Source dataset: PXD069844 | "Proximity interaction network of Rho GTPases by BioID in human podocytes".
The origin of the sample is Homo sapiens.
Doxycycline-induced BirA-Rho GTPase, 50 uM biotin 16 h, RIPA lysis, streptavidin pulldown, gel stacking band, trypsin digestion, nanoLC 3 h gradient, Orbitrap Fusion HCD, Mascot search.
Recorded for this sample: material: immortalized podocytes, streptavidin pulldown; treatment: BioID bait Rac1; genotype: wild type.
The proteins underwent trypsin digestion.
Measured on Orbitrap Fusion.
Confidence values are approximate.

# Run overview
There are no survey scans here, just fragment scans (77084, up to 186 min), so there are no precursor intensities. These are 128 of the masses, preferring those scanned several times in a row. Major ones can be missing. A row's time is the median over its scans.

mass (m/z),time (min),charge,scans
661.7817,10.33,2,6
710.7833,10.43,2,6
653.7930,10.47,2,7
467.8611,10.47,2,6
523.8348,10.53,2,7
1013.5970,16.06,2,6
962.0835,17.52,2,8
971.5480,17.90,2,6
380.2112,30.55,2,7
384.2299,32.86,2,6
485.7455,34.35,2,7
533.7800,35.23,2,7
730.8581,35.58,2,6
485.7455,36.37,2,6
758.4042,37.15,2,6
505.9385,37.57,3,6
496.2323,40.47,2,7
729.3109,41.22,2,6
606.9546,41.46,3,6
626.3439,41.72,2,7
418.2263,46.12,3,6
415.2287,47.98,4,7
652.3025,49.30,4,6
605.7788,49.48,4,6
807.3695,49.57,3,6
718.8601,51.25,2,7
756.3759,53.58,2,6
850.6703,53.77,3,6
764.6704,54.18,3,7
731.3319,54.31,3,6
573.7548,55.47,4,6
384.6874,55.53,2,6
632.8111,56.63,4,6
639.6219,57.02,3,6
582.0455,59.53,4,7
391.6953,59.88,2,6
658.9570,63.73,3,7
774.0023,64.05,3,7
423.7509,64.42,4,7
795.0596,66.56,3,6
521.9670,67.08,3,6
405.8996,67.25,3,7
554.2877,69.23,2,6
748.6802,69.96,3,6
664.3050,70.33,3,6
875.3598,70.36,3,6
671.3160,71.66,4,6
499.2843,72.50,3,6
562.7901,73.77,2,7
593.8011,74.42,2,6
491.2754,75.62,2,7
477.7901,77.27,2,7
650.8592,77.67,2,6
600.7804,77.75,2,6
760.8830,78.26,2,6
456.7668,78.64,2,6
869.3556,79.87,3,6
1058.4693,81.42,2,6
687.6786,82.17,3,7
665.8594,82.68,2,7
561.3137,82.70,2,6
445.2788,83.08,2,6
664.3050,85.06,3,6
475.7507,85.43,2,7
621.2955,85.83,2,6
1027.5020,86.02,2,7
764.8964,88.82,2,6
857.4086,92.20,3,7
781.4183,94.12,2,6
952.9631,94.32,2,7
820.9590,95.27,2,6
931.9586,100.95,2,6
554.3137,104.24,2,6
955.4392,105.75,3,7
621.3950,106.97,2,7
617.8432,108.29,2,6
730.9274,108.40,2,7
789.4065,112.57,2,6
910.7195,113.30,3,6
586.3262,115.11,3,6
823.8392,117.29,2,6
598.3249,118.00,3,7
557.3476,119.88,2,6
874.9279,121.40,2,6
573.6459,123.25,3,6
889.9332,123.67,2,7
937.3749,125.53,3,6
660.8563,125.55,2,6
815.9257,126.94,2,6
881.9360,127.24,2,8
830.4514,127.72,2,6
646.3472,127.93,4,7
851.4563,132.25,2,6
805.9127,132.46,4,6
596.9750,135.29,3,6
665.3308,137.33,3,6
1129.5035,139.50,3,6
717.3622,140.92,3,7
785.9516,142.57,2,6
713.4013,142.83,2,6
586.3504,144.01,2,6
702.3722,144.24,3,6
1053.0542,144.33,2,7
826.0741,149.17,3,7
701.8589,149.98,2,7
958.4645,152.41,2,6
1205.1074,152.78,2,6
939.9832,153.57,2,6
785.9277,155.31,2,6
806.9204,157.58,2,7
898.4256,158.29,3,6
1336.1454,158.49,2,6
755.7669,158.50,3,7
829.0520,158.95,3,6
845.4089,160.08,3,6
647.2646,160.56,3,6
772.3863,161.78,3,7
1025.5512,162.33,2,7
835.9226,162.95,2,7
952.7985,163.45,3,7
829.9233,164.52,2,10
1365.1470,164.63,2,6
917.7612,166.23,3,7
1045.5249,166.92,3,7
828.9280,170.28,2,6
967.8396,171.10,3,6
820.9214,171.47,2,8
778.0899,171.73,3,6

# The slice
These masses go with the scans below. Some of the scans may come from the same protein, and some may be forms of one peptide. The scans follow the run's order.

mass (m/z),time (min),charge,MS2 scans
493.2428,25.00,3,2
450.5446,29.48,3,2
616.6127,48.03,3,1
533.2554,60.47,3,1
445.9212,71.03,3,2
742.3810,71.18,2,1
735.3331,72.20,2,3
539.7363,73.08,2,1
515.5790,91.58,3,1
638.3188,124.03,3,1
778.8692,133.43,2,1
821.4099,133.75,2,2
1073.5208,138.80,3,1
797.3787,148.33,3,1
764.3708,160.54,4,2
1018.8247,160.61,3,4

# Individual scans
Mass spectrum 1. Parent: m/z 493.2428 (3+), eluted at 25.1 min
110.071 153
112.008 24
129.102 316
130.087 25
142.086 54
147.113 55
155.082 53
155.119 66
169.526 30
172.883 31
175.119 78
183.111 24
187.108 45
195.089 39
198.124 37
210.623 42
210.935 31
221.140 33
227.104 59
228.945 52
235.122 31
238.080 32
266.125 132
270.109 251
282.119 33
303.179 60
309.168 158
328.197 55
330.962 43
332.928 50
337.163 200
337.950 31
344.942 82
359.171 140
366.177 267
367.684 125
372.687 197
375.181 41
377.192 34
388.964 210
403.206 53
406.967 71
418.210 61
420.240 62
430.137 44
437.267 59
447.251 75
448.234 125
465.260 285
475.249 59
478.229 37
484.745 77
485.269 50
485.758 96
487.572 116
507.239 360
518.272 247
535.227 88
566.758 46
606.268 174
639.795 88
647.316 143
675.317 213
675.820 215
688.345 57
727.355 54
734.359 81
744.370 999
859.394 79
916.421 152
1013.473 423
Top candidate: KAAGHPGDPESQQR (near certain)
Protein: Talin-1 (TLN1, Q9Y490)
Fragment ions:
- 110.071: imm. H
- 155.082: internal PG
- 175.119: y1
- 183.111: b2-NH3
- 195.089: internal GH
- 227.104: internal PE
- 235.122: internal HP
- 266.125: internal AGH
- 270.109: internal PGD
- 303.179: y2
- 328.197: b4
- 337.163: internal AAGH
- 359.171: b8-NH3(2+)
- 367.684: b8(2+)
- 372.687: y6(2+)
- 437.267: a5
- 447.251: b5-H2O
- 448.234: b5-NH3
- 465.260: b5
- 487.572: p-NH3(3+)
- 507.239: y9(2+)
- 518.272: y4
- 566.758: y10-H2O(2+)
- 639.795: y12(2+)
- 647.316: y5
- 675.317: y13(2+)
- 675.820: y13(2+) isotope
- 734.359: b8
- 744.370: y6
- 859.394: y7
- 916.421: y8
- 1013.473: y9

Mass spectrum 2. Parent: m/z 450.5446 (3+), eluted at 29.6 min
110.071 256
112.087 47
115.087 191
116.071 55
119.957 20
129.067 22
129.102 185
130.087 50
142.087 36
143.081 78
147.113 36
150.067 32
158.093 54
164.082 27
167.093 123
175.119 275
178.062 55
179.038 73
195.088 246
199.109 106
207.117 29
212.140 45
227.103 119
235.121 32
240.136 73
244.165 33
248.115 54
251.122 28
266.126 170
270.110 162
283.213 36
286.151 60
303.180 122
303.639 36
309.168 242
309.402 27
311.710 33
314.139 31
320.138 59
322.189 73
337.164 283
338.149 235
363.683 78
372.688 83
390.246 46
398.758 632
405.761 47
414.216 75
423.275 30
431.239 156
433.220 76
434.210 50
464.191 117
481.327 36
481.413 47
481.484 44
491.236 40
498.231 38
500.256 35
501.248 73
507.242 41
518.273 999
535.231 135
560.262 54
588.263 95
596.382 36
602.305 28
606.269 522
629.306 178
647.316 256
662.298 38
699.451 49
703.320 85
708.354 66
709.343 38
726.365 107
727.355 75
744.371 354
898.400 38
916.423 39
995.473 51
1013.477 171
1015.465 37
Against scan 1, the neutral mass is about 128.09 Da lighter. Shared peaks include scan 1's y2, y4, y5, y6, y6(2+), y8, y9 and y9(2+). Shifted by that mass, divided by the ion's charge: scan 1's b5 to 337.164 (b4 here), b8 to 606.269 (b7 here), b8(2+) to 303.639 (b7(2+) here).
Top candidate: AAGHPGDPESQQR (near certain)
Protein: Talin-1 (TLN1, Q9Y490)
Fragment ions:
- 110.071: imm. H
- 112.087: imm. R-NH3
- 115.087: a2
- 129.067: internal AG
- 143.081: b2
- 158.093: y1-NH3
- 167.093: internal GH-CO
- 175.119: y1
- 195.088: internal GH
- 199.109: internal PE-CO
- 227.103: internal PE
- 235.121: internal HP
- 251.122: y4-NH3(2+)
- 266.126: internal AGH
- 270.110: internal PGD
- 286.151: y2-NH3
- 303.180: y2
- 303.639: b7(2+)
- 309.168: a4
- 314.139: internal PES
- 337.164: b4
- 363.683: y6-H2O(2+)
- 372.688: y6(2+)
- 414.216: y3-NH3
- 431.239: y3
- 491.236: b6
- 498.231: y9-H2O(2+)
- 500.256: y4-H2O
- 501.248: y4-NH3
- 507.242: y9(2+)
- 518.273: y4
- 588.263: b12(2+)
- 606.269: b7
- 629.306: y5-H2O
- 647.316: y5
- 703.320: b8
- 726.365: y6-H2O
- 744.371: y6
- 898.400: y8-H2O
- 916.423: y8
- 995.473: y9-H2O
- 1013.477: y9

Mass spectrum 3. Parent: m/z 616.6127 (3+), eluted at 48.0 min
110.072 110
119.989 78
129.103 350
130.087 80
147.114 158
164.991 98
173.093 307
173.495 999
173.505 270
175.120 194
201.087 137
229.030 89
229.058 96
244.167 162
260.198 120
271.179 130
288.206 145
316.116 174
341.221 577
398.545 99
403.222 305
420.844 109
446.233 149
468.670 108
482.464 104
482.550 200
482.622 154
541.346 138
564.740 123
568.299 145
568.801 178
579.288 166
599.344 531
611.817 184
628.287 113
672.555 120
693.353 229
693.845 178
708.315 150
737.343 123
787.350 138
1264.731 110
Top candidate: AEDM[Oxidation]YSAQSHQAATPPK (near certain)
Protein: G-protein coupled receptor family C group 5 member C (GPRC5C, Q9NQ84)
Fragment ions:
- 110.072: imm. H
- 129.103: y1-H2O
- 130.087: y1-NH3
- 147.114: y1
- 173.093: a2
- 201.087: b2
- 244.167: y2
- 316.116: b3
- 341.221: y3
- 568.299: y11(2+)
- 568.801: y11(2+) isotope
- 611.817: y12(2+)
- 693.353: y13(2+)

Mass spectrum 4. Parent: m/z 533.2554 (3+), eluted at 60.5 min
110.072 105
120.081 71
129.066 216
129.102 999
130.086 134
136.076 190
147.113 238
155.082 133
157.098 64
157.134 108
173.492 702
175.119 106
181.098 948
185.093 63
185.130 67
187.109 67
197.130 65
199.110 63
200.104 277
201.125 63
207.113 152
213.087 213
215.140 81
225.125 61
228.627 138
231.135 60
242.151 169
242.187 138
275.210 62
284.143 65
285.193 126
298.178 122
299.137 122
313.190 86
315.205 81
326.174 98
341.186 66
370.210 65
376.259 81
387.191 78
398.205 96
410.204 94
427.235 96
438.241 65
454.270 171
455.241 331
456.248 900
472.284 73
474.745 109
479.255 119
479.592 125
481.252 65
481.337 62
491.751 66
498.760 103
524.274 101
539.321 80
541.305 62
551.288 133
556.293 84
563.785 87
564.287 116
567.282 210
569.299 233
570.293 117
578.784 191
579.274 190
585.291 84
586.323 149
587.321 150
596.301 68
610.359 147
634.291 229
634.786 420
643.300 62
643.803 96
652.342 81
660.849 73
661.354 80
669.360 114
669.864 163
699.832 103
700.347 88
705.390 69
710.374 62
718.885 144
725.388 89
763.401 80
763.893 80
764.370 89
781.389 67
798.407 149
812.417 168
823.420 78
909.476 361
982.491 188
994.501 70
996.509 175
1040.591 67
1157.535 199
Top candidate: AGALQC[Carboxymethyl]SPSDAYTKK (near certain)
Protein: Talin-1 (TLN1, Q9Y490)
Fragment ions:
- 129.066: b2
- 129.102: y1-H2O
- 130.086: y1-NH3
- 136.076: imm. Y
- 147.113: y1
- 200.104: b3
- 242.151: internal GAL
- 275.210: y2
- 285.193: a4
- 313.190: b4
- 370.210: internal GALQ
- 376.259: y3
- 398.205: y7-NH3(2+)
- 455.241: y8(2+)
- 498.760: y9(2+)
- 539.321: y4
- 579.274: y10(2+)
- 610.359: y5
- 634.291: y11-H2O(2+)
- 634.786: y11-NH3(2+)
- 643.300: y11(2+)
- 643.803: y11(2+) isotope
- 699.832: y12(2+)
- 725.388: y6
- 812.417: y7
- 909.476: y8
- 996.509: y9
- 1157.535: y10

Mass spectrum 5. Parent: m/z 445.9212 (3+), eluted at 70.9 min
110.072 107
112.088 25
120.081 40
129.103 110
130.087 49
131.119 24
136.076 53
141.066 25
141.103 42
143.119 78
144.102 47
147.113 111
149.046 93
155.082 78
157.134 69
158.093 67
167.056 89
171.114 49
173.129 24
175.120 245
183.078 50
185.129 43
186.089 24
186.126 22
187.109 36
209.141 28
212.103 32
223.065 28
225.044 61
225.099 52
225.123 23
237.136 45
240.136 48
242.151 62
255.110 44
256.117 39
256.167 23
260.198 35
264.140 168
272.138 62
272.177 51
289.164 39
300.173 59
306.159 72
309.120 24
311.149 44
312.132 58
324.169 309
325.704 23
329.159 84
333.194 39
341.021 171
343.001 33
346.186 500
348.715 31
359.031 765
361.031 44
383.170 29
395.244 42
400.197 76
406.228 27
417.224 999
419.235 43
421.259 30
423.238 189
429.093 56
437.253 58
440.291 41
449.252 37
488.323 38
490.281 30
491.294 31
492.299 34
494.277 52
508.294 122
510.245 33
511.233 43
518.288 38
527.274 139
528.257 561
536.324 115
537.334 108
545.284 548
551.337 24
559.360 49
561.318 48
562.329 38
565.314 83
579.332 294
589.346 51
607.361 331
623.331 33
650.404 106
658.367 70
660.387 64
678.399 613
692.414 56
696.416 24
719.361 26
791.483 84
Top candidate: VSHVLAALQAGNR (near certain)
Protein: Talin-1 (TLN1, Q9Y490)
Fragment ions:
- 110.072: imm. H
- 112.088: imm. R-NH3
- 157.134: internal LA-CO
- 158.093: y1-NH3
- 175.120: y1
- 185.129: internal LA
- 187.109: b2
- 209.141: internal HV-CO
- 225.099: internal SH
- 237.136: internal HV
- 242.151: internal LQ
- 256.167: internal LAA
- 272.138: y2-NH3
- 289.164: y2
- 306.159: b3-H2O
- 324.169: b3
- 329.159: y3-NH3
- 346.186: y3
- 395.244: a4
- 400.197: y4-NH3
- 417.224: y4
- 421.259: internal HVLA
- 423.238: b4
- 437.253: internal SHVL
- 528.257: y5-NH3
- 536.324: b5
- 545.284: y5
- 589.346: b6-H2O
- 607.361: b6
- 650.404: a7
- 658.367: y6
- 660.387: b7-H2O
- 678.399: b7
- 791.483: b8

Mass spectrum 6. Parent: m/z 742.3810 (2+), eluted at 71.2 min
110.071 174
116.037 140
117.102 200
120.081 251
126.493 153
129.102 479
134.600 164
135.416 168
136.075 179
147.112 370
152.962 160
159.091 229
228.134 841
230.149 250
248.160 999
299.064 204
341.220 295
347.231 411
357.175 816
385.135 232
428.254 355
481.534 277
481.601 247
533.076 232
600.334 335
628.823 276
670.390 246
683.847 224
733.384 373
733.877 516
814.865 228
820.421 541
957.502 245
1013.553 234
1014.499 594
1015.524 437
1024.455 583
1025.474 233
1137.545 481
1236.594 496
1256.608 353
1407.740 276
Top candidate: VQELGHGC[Carboxymethyl]AALVTK (near certain)
Protein: Talin-1 (TLN1, Q9Y490)
Fragment ions:
- 110.071: imm. H
- 129.102: y1-H2O
- 147.112: y1
- 228.134: b2
- 230.149: y2-H2O
- 248.160: y2
- 347.231: y3
- 357.175: b3
- 628.823: y12(2+)
- 683.847: y13-H2O(2+)
- 733.384: p-H2O(2+)
- 733.877: p-NH3(2+)
- 820.421: y8
- 1014.499: y10
- 1024.455: b10
- 1137.545: b11
- 1236.594: b12
- 1256.608: y12

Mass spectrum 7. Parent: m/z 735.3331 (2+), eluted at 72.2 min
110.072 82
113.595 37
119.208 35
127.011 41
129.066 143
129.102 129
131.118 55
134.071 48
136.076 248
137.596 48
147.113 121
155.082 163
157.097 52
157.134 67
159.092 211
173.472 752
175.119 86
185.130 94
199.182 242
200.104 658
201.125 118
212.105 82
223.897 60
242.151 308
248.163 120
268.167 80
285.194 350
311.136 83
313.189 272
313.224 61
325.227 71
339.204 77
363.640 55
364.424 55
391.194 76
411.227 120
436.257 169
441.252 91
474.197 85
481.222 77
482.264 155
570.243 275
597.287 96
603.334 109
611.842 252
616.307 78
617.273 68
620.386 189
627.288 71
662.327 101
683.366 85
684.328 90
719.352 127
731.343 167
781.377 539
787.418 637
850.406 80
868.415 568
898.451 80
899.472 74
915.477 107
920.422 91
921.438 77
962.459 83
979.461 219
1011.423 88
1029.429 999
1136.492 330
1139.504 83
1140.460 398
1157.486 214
Relative to scan 4, the neutral mass is about 128.09 Da lighter. Recurring here: that scan's b2, b3, b4 and y1. Moved by the same mass: that scan's y3 to 248.163 (y2 here), y4 to 411.227 (y3 here), y5 to 482.264 (y4 here), y6 to 597.287 (y5 here), y7 to 684.328 (y6 here).
Top candidate: AGALQC[Carboxymethyl]SPSDAYTK (near certain)
Protein: Talin-1 (TLN1, Q9Y490)
Fragment ions:
- 129.066: b2
- 129.102: y1-H2O
- 136.076: imm. Y
- 147.113: y1
- 157.134: internal AL-CO
- 185.130: internal AL
- 200.104: b3
- 242.151: internal LQ
- 248.163: y2
- 285.194: a4
- 313.189: b4
- 391.194: y7(2+)
- 411.227: y3
- 441.252: b5
- 482.264: y4
- 570.243: y10-H2O(2+)
- 597.287: y5
- 684.328: y6
- 781.377: y7
- 850.406: y8-H2O
- 868.415: y8
- 1011.423: y9-H2O
- 1029.429: y9
- 1140.460: y10-NH3
- 1157.486: y10

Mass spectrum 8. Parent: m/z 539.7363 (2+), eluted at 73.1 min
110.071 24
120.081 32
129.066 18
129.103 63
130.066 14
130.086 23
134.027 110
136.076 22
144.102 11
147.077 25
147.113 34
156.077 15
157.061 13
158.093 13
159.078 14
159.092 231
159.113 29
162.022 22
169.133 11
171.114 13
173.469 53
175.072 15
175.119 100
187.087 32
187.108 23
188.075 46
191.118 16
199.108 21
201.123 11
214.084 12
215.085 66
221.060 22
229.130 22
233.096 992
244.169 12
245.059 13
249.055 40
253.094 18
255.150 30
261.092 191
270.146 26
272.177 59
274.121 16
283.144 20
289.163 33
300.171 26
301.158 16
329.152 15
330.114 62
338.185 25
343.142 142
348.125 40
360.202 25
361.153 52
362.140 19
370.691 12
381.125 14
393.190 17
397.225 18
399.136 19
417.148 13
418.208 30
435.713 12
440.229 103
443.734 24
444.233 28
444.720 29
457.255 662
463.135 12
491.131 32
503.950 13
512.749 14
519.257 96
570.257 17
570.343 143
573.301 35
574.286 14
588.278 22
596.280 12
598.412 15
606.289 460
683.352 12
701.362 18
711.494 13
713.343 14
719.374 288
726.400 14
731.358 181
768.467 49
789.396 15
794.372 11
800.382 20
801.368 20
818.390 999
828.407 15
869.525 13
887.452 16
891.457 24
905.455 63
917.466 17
Top candidate: C[Carboxymethyl]VSC[Carboxymethyl]LPGQR (near certain)
Protein: Talin-1 (TLN1, Q9Y490)
Fragment ions:
- 134.027: a1
- 158.093: y1-NH3
- 159.113: internal VS-CO
- 175.119: y1
- 187.108: internal VS
- 221.060: internal SC[Carboxymethyl]-CO
- 229.130: y4(2+)
- 233.096: a2
- 249.055: internal SC[Carboxymethyl]
- 261.092: b2
- 283.144: internal PGQ
- 330.114: b3-H2O
- 348.125: b3
- 360.202: y3
- 362.140: internal SC[Carboxymethyl]L
- 440.229: y4-NH3
- 457.255: y4
- 491.131: b4-H2O
- 570.343: y5
- 731.358: y6
- 800.382: y7-H2O
- 801.368: y7-NH3
- 818.390: y7
- 917.466: y8
Probable co-eluting peptide: SSWLSTEGGR, charge 2, m/z 540.26; its peaks: b2 175.072, y3 289.163, b3 361.153, y4 418.208, y5 519.257, y6 606.289, y7 719.374, y8 905.455

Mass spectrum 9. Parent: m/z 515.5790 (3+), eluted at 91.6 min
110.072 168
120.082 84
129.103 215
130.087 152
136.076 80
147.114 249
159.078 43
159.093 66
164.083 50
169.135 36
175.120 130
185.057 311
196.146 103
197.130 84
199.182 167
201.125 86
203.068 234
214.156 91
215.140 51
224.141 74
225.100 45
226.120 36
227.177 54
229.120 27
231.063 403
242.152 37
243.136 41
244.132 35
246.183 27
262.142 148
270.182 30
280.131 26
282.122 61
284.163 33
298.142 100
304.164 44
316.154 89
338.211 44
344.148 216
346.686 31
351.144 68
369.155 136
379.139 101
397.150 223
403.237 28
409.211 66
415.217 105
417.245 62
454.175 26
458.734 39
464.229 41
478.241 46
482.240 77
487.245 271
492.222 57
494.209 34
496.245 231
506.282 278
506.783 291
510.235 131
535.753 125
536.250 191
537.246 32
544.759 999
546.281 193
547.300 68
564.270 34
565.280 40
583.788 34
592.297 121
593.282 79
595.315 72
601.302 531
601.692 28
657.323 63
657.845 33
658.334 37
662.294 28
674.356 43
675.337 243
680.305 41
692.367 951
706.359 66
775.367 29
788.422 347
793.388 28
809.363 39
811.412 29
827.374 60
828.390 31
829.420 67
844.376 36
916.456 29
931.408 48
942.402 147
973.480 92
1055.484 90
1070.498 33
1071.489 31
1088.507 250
Top candidate: DDILN[Deamidated]GSHPVSFDK (near certain)
Protein: Talin-1 (TLN1, Q9Y490)
Fragment ions:
- 110.072: imm. H
- 120.082: imm. F
- 129.103: y1-H2O
- 130.087: y1-NH3
- 147.114: y1
- 169.135: internal PV-CO
- 197.130: internal PV
- 199.182: internal IL-CO
- 201.125: internal DI-CO
- 203.068: a2
- 225.100: internal SH
- 227.177: internal IL
- 229.120: internal DI
- 231.063: b2
- 244.132: y2-H2O
- 262.142: y2
- 282.122: internal GSH
- 284.163: internal PVS
- 316.154: a3
- 344.148: b3
- 346.686: y6(2+)
- 397.150: internal N[Deamidated]GSH
- 409.211: y3
- 415.217: y7(2+)
- 458.734: y8(2+)
- 478.241: y9-H2O(2+)
- 487.245: y9(2+)
- 496.245: y4
- 535.753: y10-H2O(2+)
- 536.250: y10-NH3(2+)
- 544.759: y10(2+)
- 592.297: y11-H2O(2+)
- 595.315: y5
- 601.302: y11(2+)
- 657.845: y12(2+)
- 674.356: y6-H2O
- 675.337: y6-NH3
- 692.367: y6
- 706.359: y13-H2O(2+)
- 811.412: y7-H2O
- 829.420: y7
- 916.456: y8
- 973.480: y9
- 1070.498: y10-H2O
- 1071.489: y10-NH3
- 1088.507: y10

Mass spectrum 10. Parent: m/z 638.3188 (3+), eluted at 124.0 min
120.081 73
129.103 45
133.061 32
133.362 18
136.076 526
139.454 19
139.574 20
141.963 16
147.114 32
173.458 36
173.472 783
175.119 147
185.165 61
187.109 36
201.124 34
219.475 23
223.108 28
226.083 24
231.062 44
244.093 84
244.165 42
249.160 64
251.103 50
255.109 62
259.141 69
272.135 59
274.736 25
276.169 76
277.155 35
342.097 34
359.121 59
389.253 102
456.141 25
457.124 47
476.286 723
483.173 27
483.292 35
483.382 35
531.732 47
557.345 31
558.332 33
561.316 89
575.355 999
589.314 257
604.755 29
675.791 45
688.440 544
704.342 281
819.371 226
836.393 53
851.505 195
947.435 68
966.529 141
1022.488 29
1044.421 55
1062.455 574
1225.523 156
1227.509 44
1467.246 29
Top candidate: DRFGIDDQDYLVSLTR (near certain)
Protein: Phosphatidylinositol 5-phosphate 4-kinase type-2 gamma (PIP4K2C, Q8TBX8)
Fragment ions:
- 120.081: imm. F
- 136.076: imm. Y
- 175.119: y1
- 187.109: internal VS
- 201.124: internal SL
- 231.062: internal DD
- 244.093: internal DQ
- 249.160: internal YL-CO
- 255.109: b2-NH3
- 259.141: y2-NH3
- 272.135: b2
- 276.169: y2
- 277.155: internal YL
- 359.121: internal DDQ
- 389.253: y3
- 476.286: y4
- 531.732: b9(2+)
- 557.345: y5-H2O
- 558.332: y5-NH3
- 561.316: a5
- 575.355: y5
- 589.314: b5
- 604.755: b10-NH3(2+)
- 688.440: y6
- 704.342: b6
- 819.371: b7
- 851.505: y7
- 947.435: b8
- 966.529: y8
- 1062.455: b9
- 1225.523: b10

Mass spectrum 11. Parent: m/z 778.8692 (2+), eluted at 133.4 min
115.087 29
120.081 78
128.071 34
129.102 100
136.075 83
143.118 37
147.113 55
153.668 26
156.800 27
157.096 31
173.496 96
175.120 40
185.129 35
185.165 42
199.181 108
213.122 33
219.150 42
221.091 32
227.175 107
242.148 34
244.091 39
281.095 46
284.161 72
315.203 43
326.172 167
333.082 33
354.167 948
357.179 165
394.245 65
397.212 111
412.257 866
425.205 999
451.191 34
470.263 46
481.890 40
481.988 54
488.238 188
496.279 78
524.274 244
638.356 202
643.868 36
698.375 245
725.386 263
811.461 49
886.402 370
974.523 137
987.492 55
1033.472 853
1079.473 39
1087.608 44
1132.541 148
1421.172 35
Top candidate: [Gln->pyro-Glu]-QELAVFC[Carboxymethyl]SPEPPAK (near certain)
Protein: Talin-1 (TLN1, Q9Y490)
Fragment ions:
- 120.081: imm. F
- 129.102: y1-H2O
- 147.113: y1
- 185.129: internal LA
- 315.203: y3
- 326.172: a3
- 354.167: b3
- 394.245: y4-H2O
- 397.212: a4
- 412.257: y4
- 425.205: b4
- 496.279: a5
- 524.274: b5
- 638.356: y6
- 725.386: y7
- 886.402: y8
- 1033.472: y9
- 1132.541: y10
Probable co-eluting peptide: LDQLIYIPLPDEK, charge 2, m/z 778.93; its peaks: b3 357.179, b4 470.263, y4 488.238, y6 698.375, y7 811.461, y8 974.523, y9 1087.608

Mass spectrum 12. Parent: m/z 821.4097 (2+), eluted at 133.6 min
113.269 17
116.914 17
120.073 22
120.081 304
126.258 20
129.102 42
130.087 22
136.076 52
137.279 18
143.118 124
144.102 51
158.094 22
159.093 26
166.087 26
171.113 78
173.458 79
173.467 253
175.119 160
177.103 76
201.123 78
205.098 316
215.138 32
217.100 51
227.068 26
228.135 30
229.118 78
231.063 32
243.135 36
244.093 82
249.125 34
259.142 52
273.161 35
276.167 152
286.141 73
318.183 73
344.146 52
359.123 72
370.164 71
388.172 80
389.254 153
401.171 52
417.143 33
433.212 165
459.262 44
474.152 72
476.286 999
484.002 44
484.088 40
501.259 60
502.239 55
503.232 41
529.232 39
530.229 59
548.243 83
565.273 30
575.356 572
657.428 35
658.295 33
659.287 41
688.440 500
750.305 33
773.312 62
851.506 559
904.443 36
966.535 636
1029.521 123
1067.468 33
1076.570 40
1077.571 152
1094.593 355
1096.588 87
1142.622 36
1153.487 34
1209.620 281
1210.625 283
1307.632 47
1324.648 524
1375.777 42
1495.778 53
Against scan 10, this peptide measures about 271.13 Da lighter. The peaks in common include that scan's y1, y2, y3, y4, y5, y6, y7 and y8. Shifted by that mass: that scan's b5 to 318.183 (b3 here), b6 to 433.212 (b4 here), b7 to 548.243 (b5 here).
Top candidate: FGIDDQDYLVSLTR (near certain)
Protein: Phosphatidylinositol 5-phosphate 4-kinase type-2 gamma (PIP4K2C, Q8TBX8)
Fragment ions:
- 120.081: imm. F
- 136.076: imm. Y
- 143.118: internal GI-CO
- 158.094: y1-NH3
- 171.113: internal GI
- 175.119: y1
- 177.103: a2
- 201.123: internal SL
- 205.098: b2
- 229.118: internal ID
- 231.063: internal DD
- 244.093: internal DQ
- 259.142: y2-NH3
- 276.167: y2
- 286.141: internal GID
- 318.183: b3
- 344.146: internal IDD
- 359.123: internal DDQ
- 389.254: y3
- 401.171: internal GIDD
- 433.212: b4
- 459.262: y4-NH3
- 474.152: internal DDQD
- 476.286: y4
- 530.229: b5-H2O
- 548.243: b5
- 575.356: y5
- 658.295: b6-H2O
- 688.440: y6
- 773.312: b7-H2O
- 851.506: y7
- 966.535: y8
- 1067.468: b9
- 1077.571: y9-NH3
- 1094.593: y9
- 1209.620: y10
- 1210.625: y10 isotope
- 1307.632: y11-NH3
- 1324.648: y11

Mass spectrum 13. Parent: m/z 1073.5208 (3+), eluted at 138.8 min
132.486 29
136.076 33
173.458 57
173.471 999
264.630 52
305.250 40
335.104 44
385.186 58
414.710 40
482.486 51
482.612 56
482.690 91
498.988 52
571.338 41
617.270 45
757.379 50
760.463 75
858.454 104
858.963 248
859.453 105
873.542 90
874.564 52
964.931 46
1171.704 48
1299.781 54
Top candidate: ANQAIQMAC[Carboxymethyl]QSLGEPGC[Carboxymethyl]TQAQVLSAATIVAK (toss-up)
Protein: Talin-1 (TLN1, Q9Y490), if the peptide is right
Fragment ions:
- 385.186: b4
- 757.379: b7
- 760.463: y8
- 858.454: y17(2+)
- 873.542: y9
- 1171.704: y12
- 1299.781: y13

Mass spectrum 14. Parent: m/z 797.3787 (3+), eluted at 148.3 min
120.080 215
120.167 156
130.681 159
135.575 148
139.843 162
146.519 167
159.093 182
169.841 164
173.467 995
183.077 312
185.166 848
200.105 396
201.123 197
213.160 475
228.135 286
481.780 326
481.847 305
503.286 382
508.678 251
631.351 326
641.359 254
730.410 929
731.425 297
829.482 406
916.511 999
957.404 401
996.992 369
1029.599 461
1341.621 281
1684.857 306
Top candidate: AQEAC[Carboxymethyl]GPLEMDSALSVVQNLEK (very likely)
Protein: Talin-1 (TLN1, Q9Y490)
Fragment ions:
- 183.077: b2-NH3
- 200.105: b2
- 201.123: internal LS
- 228.135: internal VQ
- 503.286: y4
- 631.351: y5
- 730.410: y6
- 829.482: y7
- 916.511: y8
- 957.404: b9
- 1029.599: y9

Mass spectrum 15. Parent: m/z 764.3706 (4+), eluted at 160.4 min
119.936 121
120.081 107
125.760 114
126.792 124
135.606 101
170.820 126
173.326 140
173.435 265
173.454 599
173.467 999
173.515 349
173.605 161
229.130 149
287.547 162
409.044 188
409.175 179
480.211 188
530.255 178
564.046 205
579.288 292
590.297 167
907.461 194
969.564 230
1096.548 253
Top candidate: TEDSGLQTQVIAAATQC[Carboxymethyl]ALSTSQLVAC[Carboxymethyl]TK (toss-up)
Protein: Talin-1 (TLN1, Q9Y490), if the peptide is right
Fragment ions:
- 409.175: y3
- 480.211: y4
- 579.288: y5
- 907.461: y8

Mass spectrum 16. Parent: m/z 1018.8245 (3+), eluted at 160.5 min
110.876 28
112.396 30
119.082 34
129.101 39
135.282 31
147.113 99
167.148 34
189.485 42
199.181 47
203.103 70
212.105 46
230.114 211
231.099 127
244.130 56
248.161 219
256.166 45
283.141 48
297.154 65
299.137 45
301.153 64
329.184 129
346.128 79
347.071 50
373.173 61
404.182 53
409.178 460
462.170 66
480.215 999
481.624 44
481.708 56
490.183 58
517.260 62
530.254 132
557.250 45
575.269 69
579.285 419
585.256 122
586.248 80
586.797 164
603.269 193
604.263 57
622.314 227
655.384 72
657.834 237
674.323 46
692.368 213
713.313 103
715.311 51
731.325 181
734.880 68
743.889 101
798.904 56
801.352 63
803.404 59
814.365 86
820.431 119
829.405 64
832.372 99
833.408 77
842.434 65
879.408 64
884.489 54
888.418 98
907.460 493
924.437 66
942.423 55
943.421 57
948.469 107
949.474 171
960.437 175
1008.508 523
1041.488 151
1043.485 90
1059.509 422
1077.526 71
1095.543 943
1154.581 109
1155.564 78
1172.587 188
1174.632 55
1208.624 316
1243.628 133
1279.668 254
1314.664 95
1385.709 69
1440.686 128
Top candidate: TEDSGLQTQVIAAATQC[Carboxymethyl]ALSTSQLVAC[Carboxymethyl]TK (near certain)
Protein: Talin-1 (TLN1, Q9Y490)
Fragment ions:
- 147.113: y1
- 203.103: a2
- 212.105: internal QT-H2O
- 230.114: internal QT
- 231.099: b2
- 244.130: internal AAT
- 248.161: y2
- 256.166: internal IAA
- 283.141: internal ATQ-H2O
- 301.153: internal ATQ
- 329.184: internal TQV
- 346.128: b3
- 373.173: internal DSGL
- 404.182: internal STSQ
- 409.178: y3
- 462.170: internal ATQC[Carboxymethyl]
- 480.215: y4
- 490.183: b5
- 575.269: a6
- 579.285: y5
- 585.256: b6-H2O
- 603.269: b6
- 692.368: y6
- 713.313: b7-H2O
- 731.325: b7
- 803.404: y7-NH3
- 814.365: b8-H2O
- 820.431: y7
- 832.372: b8
- 907.460: y8
- 942.423: b9-H2O
- 943.421: b9-NH3
- 960.437: b9
- 1008.508: y9
- 1041.488: b10-H2O
- 1059.509: b10
- 1077.526: y10-H2O
- 1095.543: y10
- 1154.581: b11-H2O
- 1155.564: b11-NH3
- 1172.587: b11
- 1208.624: y11
- 1243.628: b12
- 1279.668: y12
- 1314.664: b13
- 1385.709: b14
- 1440.686: y13

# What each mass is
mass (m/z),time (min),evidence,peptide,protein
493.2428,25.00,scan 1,KAAGHPGDPESQQR,TLN1
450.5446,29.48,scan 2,AAGHPGDPESQQR,TLN1
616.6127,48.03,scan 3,AEDM[Oxidation]YSAQSHQAATPPK,GPRC5C
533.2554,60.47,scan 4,AGALQC[Carboxymethyl]SPSDAYTKK,TLN1
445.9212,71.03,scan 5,VSHVLAALQAGNR,TLN1
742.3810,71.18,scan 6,VQELGHGC[Carboxymethyl]AALVTK,TLN1
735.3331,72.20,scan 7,AGALQC[Carboxymethyl]SPSDAYTK,TLN1
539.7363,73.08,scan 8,C[Carboxymethyl]VSC[Carboxymethyl]LPGQR,TLN1
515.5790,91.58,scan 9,DDILN[Deamidated]GSHPVSFDK,TLN1
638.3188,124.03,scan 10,DRFGIDDQDYLVSLTR,PIP4K2C
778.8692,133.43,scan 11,[Gln->pyro-Glu]-QELAVFC[Carboxymethyl]SPEPPAK,TLN1
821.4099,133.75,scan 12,FGIDDQDYLVSLTR,PIP4K2C
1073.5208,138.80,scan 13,ANQAIQMAC[Carboxymethyl]QSLGEPGC[Carboxymethyl]TQAQVLSAATIVAK (uncertain),"TLN1, if the peptide is right"
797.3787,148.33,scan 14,AQEAC[Carboxymethyl]GPLEMDSALSVVQNLEK,TLN1
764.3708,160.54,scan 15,TEDSGLQTQVIAAATQC[Carboxymethyl]ALSTSQLVAC[Carboxymethyl]TK (uncertain),"TLN1, if the peptide is right"
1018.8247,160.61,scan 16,TEDSGLQTQVIAAATQC[Carboxymethyl]ALSTSQLVAC[Carboxymethyl]TK,TLN1

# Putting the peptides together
- Scans 1, 2, 4, 5, 6, 7, 8, 9, 11, 14 and 16: 11 peptides of Talin-1 (TLN1, Q9Y490). These scans cover residues 221-234, 693-721, 1041-1062, 1171-1184, 1199-1207, 1920-1948, 1961-1973 and 2155-2168 of its 2541 residues. Scans 13 and 15 may belong here too.
- Scans 10 and 12: 2 peptides of Phosphatidylinositol 5-phosphate 4-kinase type-2 gamma (PIP4K2C, Q8TBX8). These scans cover residues 113-128 of its 421 residues.